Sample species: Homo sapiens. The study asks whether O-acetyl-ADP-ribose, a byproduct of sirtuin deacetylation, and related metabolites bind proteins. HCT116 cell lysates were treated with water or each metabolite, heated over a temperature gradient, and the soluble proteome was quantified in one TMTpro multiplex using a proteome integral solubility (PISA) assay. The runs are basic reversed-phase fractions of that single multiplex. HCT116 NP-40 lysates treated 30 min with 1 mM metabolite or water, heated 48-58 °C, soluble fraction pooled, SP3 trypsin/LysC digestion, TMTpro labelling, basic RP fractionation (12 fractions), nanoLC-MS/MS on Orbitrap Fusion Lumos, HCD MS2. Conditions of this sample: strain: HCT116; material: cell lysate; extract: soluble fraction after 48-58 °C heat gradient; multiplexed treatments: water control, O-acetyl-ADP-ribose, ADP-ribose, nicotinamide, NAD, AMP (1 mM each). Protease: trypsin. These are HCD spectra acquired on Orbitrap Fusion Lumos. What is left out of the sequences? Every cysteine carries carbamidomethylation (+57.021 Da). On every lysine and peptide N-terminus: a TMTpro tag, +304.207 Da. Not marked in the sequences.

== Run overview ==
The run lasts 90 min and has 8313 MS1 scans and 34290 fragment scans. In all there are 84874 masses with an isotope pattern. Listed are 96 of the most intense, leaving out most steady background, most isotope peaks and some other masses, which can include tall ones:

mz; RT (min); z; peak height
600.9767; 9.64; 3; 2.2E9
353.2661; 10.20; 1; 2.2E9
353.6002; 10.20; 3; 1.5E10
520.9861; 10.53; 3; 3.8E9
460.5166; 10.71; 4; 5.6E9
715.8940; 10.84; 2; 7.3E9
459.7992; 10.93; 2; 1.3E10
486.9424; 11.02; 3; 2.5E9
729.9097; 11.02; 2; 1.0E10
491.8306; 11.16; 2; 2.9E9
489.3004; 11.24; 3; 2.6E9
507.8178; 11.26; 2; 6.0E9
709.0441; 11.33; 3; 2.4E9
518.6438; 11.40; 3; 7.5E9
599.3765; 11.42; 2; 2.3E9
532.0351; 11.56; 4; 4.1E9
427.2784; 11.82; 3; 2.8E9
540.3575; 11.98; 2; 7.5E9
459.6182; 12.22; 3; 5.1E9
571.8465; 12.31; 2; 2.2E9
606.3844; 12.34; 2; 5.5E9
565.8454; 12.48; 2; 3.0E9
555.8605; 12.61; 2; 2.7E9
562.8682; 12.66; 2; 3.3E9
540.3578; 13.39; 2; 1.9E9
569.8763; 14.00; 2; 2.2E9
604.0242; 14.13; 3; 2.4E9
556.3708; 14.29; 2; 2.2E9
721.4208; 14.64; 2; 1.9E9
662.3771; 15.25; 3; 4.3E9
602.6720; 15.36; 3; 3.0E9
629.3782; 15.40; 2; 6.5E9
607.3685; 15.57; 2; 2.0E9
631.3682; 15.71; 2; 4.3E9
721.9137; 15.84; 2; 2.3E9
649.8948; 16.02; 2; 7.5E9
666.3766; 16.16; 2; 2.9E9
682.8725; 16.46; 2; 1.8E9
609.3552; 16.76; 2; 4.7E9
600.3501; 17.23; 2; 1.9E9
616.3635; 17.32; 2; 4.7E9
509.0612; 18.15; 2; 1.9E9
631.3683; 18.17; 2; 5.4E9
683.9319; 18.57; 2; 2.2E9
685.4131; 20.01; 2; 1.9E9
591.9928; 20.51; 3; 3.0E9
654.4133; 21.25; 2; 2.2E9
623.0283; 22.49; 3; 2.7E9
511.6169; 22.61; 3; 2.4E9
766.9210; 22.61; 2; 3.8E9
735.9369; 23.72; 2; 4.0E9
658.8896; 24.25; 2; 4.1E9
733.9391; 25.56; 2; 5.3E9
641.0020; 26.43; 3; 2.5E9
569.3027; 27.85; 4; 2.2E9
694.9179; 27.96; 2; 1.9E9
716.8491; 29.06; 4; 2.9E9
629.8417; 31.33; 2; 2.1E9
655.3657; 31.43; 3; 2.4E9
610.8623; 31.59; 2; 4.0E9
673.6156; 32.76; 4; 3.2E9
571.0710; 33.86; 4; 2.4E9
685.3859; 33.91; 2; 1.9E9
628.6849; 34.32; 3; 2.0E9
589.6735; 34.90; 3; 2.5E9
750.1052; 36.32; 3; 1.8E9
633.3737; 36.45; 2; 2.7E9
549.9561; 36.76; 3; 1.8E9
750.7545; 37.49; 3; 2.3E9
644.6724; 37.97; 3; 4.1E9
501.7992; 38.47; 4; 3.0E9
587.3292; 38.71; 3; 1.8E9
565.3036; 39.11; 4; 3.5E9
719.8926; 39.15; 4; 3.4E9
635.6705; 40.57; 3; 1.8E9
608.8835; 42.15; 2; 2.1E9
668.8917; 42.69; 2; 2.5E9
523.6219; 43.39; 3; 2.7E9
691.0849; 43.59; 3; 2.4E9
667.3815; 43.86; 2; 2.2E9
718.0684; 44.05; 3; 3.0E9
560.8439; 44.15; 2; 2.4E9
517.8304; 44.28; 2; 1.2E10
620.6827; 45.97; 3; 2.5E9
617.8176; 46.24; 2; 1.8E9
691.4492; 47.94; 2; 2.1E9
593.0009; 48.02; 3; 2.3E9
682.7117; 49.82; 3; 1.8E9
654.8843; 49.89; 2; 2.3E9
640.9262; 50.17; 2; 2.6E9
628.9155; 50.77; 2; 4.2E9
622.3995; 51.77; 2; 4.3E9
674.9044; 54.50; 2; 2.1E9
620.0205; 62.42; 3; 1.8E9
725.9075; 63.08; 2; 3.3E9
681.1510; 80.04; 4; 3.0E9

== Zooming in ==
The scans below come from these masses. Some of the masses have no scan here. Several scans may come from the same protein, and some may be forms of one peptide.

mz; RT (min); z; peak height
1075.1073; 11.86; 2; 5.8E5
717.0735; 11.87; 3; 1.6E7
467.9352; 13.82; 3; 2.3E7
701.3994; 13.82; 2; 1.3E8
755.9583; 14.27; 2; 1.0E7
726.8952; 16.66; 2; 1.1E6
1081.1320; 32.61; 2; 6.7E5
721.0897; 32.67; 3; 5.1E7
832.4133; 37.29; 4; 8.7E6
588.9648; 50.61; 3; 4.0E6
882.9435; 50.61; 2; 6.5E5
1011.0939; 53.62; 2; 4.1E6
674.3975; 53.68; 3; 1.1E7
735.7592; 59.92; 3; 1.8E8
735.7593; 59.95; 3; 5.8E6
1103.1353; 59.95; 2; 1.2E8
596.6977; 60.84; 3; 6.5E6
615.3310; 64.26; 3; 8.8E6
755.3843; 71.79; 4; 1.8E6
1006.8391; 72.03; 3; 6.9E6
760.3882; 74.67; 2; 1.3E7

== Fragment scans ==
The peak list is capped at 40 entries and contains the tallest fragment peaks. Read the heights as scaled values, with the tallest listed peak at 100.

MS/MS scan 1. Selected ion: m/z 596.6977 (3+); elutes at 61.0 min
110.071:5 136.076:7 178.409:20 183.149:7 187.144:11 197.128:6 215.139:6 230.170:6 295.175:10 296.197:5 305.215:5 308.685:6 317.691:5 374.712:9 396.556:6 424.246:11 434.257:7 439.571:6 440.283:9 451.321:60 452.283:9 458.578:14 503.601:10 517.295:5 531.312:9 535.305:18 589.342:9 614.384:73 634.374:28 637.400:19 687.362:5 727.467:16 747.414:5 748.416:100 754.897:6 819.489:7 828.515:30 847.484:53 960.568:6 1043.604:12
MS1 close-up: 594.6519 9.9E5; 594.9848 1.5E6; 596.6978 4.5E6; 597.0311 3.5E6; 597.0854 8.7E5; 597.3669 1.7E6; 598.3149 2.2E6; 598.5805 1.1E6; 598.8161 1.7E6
Interpretation: ETVNVITLYK
Estimated confidence: confident
Assignments: 136.076 [imm. Y], 187.144 [int(IT-CO)], 197.128 [int(IT-H2O)], 215.139 [int(IT)], 305.215 [cleaved tag], 434.257 [b1], 451.321 [y1], 452.283 [y9+++], 517.295 [b2-H2O], 535.305 [b2], 614.384 [y2], 634.374 [b3], 727.467 [y3], 748.416 [b4], 819.489 [a5], 828.515 [y4], 847.484 [b5], 960.568 [b6], 1043.604 [b7-H2O]

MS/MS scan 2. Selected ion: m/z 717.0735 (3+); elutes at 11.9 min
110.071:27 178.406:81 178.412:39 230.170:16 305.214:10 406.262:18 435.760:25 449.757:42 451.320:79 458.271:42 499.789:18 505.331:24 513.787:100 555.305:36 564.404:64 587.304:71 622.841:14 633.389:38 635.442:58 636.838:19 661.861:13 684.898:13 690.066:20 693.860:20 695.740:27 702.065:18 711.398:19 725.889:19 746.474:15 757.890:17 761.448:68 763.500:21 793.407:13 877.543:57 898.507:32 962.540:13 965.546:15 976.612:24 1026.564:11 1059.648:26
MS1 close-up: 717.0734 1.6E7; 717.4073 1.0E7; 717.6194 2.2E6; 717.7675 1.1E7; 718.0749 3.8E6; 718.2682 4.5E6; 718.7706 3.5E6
Interpretation: TVQQHQM(ox)VNQALK
Estimated confidence: confident
Assignments: 110.071 [imm. H], 305.214 [cleaved tag], 406.262 [b1], 449.757 [b5++], 451.320 [y1], 505.331 [b2], 513.787 [b6++], 564.404 [y2], 587.304 [b7++], 633.389 [b3], 635.442 [y3], 636.838 [b8++], 693.860 [b9++], 695.740 [p-CH4SO+++], 711.398 [p-NH3+++], 746.474 [y4-NH3], 757.890 [b10++], 761.448 [b4], 763.500 [y4], 793.407 [b11++], 877.543 [y5], 898.507 [b5], 976.612 [y6], 1026.564 [b6], 1059.648 [y7-CH4SO]

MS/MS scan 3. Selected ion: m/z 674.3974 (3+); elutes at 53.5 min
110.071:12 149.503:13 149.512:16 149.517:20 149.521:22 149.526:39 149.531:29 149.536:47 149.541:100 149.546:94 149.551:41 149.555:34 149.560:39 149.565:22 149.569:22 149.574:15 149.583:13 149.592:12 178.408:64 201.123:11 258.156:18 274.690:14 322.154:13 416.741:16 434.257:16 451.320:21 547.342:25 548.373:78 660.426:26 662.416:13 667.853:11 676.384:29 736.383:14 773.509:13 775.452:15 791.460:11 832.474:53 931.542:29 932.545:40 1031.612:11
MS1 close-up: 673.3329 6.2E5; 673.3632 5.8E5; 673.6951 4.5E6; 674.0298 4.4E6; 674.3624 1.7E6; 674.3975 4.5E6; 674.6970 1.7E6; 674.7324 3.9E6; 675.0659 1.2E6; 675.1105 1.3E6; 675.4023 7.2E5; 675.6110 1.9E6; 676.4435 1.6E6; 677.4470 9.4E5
Interpretation: EIEVGVVTVENPK
Estimated confidence: confident
Assignments: 274.690 [y2++], 434.257 [b1], 451.320 [y1], 547.342 [b2], 548.373 [y2], 662.416 [y3], 676.384 [b3], 775.452 [b4], 791.460 [y4], 832.474 [b5], 931.542 [b6]

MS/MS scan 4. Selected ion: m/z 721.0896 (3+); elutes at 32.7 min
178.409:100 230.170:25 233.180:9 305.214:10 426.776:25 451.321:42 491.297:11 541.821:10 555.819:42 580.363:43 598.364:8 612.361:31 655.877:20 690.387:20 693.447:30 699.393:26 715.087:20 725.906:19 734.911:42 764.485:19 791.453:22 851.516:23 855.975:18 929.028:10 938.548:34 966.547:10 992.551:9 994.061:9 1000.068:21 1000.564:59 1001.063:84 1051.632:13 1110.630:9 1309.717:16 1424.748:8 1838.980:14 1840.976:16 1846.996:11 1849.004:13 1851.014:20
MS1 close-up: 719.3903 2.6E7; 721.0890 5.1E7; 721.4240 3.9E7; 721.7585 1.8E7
Interpretation: KDEELSSALEK
Estimated confidence: confident
Assignments: 305.214 [cleaved tag], 426.776 [b2++], 451.321 [y1], 491.297 [b3++], 555.819 [b4++], 580.363 [y2], 612.361 [b5++], 655.877 [b6++], 690.387 [b7-H2O++], 693.447 [y3], 699.393 [b7++], 715.087 [p-H2O+++], 725.906 [b8-H2O++], 734.911 [b8++], 764.485 [y4], 791.453 [b9++], 851.516 [y5], 855.975 [b10++], 938.548 [y6], 1051.632 [y7], 1110.630 [b4], 1309.717 [y9], 1424.748 [y10]

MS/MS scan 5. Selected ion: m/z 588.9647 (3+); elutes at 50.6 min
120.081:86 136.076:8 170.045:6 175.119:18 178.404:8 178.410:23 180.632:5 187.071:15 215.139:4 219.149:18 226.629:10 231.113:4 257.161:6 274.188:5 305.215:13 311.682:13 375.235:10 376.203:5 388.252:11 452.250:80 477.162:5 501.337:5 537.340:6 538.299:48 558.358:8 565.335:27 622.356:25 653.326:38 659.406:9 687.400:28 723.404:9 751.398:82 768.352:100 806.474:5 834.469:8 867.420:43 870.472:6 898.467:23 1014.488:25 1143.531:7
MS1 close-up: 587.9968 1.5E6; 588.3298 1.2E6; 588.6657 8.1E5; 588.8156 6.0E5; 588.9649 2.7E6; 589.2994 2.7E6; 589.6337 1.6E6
Interpretation: M(ox)LGEFVDDYTVR
Estimated confidence: confident
Assignments: 120.081 [imm. F], 136.076 [imm. Y], 175.119 [y1], 187.071 [int(GE)], 257.161 [y2-NH3], 274.188 [y2], 305.215 [cleaved tag], 375.235 [y3], 452.250 [b1], 501.337 [b2-CH4SO], 537.340 [a2], 538.299 [y4], 558.358 [b3-CH4SO], 565.335 [b2], 622.356 [b3], 653.326 [y5], 687.400 [b4-CH4SO], 723.404 [a4], 751.398 [b4], 768.352 [y6], 834.469 [b5-CH4SO], 867.420 [y7], 870.472 [a5], 898.467 [b5], 1014.488 [y8], 1143.531 [y9]

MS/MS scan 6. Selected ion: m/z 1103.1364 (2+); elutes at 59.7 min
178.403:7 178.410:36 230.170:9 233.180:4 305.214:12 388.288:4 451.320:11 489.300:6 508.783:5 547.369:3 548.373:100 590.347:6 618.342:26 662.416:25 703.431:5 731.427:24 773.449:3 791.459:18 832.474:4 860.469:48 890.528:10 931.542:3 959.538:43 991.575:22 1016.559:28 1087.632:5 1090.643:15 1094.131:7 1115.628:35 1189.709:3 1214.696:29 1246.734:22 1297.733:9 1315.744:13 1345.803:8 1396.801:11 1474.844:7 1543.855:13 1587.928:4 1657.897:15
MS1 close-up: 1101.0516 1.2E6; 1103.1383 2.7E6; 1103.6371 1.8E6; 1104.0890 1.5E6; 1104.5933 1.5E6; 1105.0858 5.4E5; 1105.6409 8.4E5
Against scan 3, the neutral mass is about 184.09 Da heavier. The peaks in common include scan 3's y1, y2, y3 and y4. Moved by the same mass: scan 3's b1 to 618.342 (b3 here), b2 to 731.427 (b4 here), b3 to 860.469 (b5 here), b4 to 959.538 (b6 here), b5 to 1016.559 (b7 here).
Interpretation: PSEIEVGVVTVENPK
Estimated confidence: confident
Assignments: 305.214 [cleaved tag], 451.320 [y1], 489.300 [b2], 548.373 [y2], 590.347 [a3], 618.342 [b3], 662.416 [y3], 703.431 [a4], 731.427 [b4], 773.449 [y4-H2O], 791.459 [y4], 832.474 [a5], 860.469 [b5], 890.528 [y5], 931.542 [a6], 959.538 [b6], 991.575 [y6], 1016.559 [b7], 1087.632 [a8], 1090.643 [y7], 1094.131 [p-H2O++], 1115.628 [b8], 1189.709 [y8], 1214.696 [b9], 1246.734 [y9], 1297.733 [b10-H2O], 1315.744 [b10], 1345.803 [y10], 1396.801 [b11-H2O], 1474.844 [y11], 1543.855 [b12], 1587.928 [y12], 1657.897 [b13]

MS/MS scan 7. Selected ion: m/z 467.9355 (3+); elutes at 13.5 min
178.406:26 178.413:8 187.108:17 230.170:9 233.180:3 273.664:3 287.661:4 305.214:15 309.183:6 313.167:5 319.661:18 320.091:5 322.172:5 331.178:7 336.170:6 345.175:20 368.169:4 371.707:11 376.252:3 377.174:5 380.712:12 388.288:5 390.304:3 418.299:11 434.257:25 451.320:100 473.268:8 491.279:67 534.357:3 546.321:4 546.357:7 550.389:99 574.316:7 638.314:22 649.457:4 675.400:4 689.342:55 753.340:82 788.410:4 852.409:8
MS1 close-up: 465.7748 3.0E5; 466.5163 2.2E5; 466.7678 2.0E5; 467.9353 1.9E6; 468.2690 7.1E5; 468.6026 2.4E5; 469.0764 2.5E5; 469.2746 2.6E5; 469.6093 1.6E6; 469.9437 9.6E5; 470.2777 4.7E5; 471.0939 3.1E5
Interpretation: EGM(ox)DVVK
Estimated confidence: confident
Assignments: 305.214 [cleaved tag], 320.091 [int(GM(ox)D)], 434.257 [b1], 451.320 [y1], 473.268 [b2-H2O], 491.279 [b2], 550.389 [y2], 574.316 [b3-CH4SO], 638.314 [b3], 649.457 [y3], 689.342 [b4-CH4SO], 753.340 [b4], 788.410 [b5-CH4SO], 852.409 [b5]

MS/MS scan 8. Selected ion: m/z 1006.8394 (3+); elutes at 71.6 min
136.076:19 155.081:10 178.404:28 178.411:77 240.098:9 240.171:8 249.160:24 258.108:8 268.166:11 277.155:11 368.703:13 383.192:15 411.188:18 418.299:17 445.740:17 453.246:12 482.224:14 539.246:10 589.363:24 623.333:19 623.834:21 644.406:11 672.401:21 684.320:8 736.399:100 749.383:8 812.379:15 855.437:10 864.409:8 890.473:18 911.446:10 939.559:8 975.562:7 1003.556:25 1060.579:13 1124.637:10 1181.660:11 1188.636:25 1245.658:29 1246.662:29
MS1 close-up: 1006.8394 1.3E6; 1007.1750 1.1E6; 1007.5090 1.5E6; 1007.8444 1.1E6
Interpretation: LGGGM(ox)PGLGQGPPTDAPAVDTAEQVYIS
Estimated confidence: fairly confident
Assignments: 136.076 [imm. Y], 268.166 [int(PGL)], 383.192 [int(PAVD)], 411.188 [int(PPTD)], 418.299 [b1], 453.246 [int(PGLGQ)], 482.224 [int(PPTDA)], 589.363 [b4], 672.401 [b5-CH4SO], 736.399 [b5], 890.473 [b7], 939.559 [b8-CH4SO], 975.562 [a8], 1003.556 [b8], 1060.579 [b9], 1124.637 [b10-CH4SO], 1181.660 [b11-CH4SO], 1188.636 [b10], 1245.658 [b11], 1246.662 [b11 isotope]

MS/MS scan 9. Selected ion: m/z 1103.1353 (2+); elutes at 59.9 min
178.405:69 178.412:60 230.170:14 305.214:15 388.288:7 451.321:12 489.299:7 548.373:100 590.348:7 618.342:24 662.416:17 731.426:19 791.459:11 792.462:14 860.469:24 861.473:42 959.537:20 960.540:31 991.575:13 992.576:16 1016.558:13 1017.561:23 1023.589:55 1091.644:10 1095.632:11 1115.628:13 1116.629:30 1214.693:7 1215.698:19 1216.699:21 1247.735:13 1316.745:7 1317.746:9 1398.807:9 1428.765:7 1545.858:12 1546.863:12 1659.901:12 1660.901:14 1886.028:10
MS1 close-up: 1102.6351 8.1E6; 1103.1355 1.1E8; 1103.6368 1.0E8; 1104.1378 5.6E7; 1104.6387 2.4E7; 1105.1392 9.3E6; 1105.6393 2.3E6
Same precursor as scan 6 and at about the same time. The peaks in common include scan 6's b7, b8, b9, y1, y2, y3, y4 and y6.
Interpretation: PSEIEVGVVTVENPK
Estimated confidence: confident
Assignments: 305.214 [cleaved tag], 451.321 [y1], 489.299 [b2], 548.373 [y2], 590.348 [a3], 618.342 [b3], 662.416 [y3], 731.426 [b4], 791.459 [y4], 860.469 [b5], 959.537 [b6], 991.575 [y6], 992.576 [y6 isotope], 1016.558 [b7], 1115.628 [b8], 1214.693 [b9]

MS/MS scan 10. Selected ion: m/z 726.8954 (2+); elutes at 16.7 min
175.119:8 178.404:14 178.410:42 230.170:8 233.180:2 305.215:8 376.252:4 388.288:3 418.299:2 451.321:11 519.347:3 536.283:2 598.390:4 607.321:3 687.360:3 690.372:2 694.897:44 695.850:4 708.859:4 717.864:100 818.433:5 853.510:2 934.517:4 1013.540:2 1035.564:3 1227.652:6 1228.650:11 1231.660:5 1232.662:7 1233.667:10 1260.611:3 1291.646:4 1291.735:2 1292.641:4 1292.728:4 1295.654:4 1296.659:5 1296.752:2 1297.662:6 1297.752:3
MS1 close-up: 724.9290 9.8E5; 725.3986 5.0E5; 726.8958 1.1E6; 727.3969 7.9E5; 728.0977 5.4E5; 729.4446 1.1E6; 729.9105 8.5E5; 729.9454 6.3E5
Interpretation: ACAM(ox)TFK
Estimated confidence: leaning
Assignments: 305.215 [cleaved tag], 376.252 [b1], 451.321 [y1], 536.283 [b2], 598.390 [y2], 607.321 [b3], 694.897 [p-CH4SO++], 853.510 [y5-CH4SO], 1013.540 [y6-CH4SO]

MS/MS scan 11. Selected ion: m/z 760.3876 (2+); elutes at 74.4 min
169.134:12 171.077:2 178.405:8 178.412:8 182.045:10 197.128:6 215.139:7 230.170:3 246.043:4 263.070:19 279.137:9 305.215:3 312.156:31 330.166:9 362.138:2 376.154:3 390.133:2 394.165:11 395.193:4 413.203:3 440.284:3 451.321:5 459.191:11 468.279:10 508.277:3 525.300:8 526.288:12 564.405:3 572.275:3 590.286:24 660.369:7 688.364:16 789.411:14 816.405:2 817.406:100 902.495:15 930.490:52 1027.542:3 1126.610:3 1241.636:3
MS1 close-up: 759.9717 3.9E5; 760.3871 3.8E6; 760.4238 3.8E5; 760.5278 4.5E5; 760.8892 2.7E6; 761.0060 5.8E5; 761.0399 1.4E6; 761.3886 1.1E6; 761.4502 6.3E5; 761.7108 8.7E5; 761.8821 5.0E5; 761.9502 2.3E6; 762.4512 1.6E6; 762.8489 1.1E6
Interpretation: YGYEIPVDM(ox)L
Estimated confidence: confident
Assignments: 169.134 [int(PV-CO)], 197.128 [int(PV)], 215.139 [y2-CH4SO], 263.070 [int(DM(ox))], 279.137 [y2], 305.215 [cleaved tag], 312.156 [int(PVD)], 330.166 [y3-CH4SO], 362.138 [int(VDM(ox))], 376.154 [y3-H2O], 394.165 [y3], 440.284 [a1], 459.191 [int(PVDM(ox))], 468.279 [b1], 525.300 [b2], 526.288 [y5-CH4SO], 572.275 [y5-H2O], 590.286 [y5], 660.369 [a3], 688.364 [b3], 789.411 [a4], 817.406 [b4], 902.495 [a5], 930.490 [b5], 1027.542 [b6], 1126.610 [b7], 1241.636 [b8]

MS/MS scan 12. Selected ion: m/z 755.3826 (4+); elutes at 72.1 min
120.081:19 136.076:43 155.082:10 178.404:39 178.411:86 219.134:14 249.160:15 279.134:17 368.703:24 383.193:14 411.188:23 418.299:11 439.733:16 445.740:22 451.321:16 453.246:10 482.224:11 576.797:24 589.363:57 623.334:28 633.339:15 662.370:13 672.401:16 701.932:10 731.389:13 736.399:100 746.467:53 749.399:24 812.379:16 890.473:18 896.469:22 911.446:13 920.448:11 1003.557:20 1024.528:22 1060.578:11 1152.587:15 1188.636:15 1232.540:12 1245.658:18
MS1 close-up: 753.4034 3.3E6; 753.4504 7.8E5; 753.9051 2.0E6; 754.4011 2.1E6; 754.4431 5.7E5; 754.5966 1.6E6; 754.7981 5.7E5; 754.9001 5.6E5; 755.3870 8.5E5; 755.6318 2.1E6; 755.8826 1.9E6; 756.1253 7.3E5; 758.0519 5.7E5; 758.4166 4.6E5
The same neutral mass as scan 8, in a different charge state and at about the same time. Shared peaks include scan 8's b1, b4, b5, b7, b8, b9, b10 and b11.
Interpretation: LGGGM(ox)PGLGQGPPTDAPAVDTAEQVYIS
Estimated confidence: fairly confident
Assignments: 136.076 [imm. Y], 219.134 [y2], 383.193 [int(PAVD)], 411.188 [int(PPTD)], 418.299 [b1], 453.246 [int(PGLGQ)], 482.224 [int(PPTDA)], 589.363 [b4], 672.401 [b5-CH4SO], 736.399 [b5], 890.473 [b7], 1003.557 [b8], 1060.578 [b9], 1188.636 [b10], 1245.658 [b11]

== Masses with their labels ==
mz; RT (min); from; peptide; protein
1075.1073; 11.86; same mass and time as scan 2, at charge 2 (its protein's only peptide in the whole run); TVQQHQM(ox)VNQALK; BOLA3 (rests on one peptide)
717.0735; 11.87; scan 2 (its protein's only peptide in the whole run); TVQQHQM(ox)VNQALK; BOLA3 (rests on one peptide)
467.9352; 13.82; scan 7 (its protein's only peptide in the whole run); EGM(ox)DVVK; PPIF (rests on one peptide)
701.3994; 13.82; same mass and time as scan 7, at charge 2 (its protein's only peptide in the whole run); EGM(ox)DVVK; PPIF (rests on one peptide)
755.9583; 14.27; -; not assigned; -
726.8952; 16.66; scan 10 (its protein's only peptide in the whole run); ACAM(ox)TFK (uncertain); ANKFY1, if the peptide is right (rests on one peptide)
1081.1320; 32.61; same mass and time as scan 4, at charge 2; KDEELSSALEK; TSG101
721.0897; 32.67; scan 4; KDEELSSALEK; TSG101
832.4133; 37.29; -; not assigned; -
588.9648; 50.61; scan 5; M(ox)LGEFVDDYTVR; PSMD14
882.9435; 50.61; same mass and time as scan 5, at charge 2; M(ox)LGEFVDDYTVR; PSMD14
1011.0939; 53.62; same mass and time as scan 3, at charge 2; EIEVGVVTVENPK; PSMA6
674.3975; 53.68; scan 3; EIEVGVVTVENPK; PSMA6
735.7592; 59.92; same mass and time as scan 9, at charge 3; PSEIEVGVVTVENPK; PSMA6
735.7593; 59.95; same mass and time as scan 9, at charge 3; PSEIEVGVVTVENPK; PSMA6
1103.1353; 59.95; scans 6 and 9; PSEIEVGVVTVENPK; PSMA6
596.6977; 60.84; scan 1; ETVNVITLYK; TSG101
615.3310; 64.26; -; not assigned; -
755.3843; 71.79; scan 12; LGGGM(ox)PGLGQGPPTDAPAVDTAEQVYIS; PSMD14
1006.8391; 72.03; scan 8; LGGGM(ox)PGLGQGPPTDAPAVDTAEQVYIS; PSMD14
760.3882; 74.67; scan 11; YGYEIPVDM(ox)L; PSMA6

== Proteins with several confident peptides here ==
- Scans 1 and 4: 2 peptides of Tumor susceptibility gene 101 protein (TSG101, Q99816). These scans cover residues 24-33 and 294-304 of its 390 residues.
- Scans 3, 6, 9 and 11: 3 peptides of Proteasome subunit alpha type-6 (PSMA6, P60900). These scans cover residues 105-114 and 212-226 of its 246 residues.
- Scans 5, 8 and 12: 2 peptides of 26S proteasome non-ATPase regulatory subunit 14 (PSMD14, O00487). These scans cover residues 7-34 and 57-68 of its 310 residues.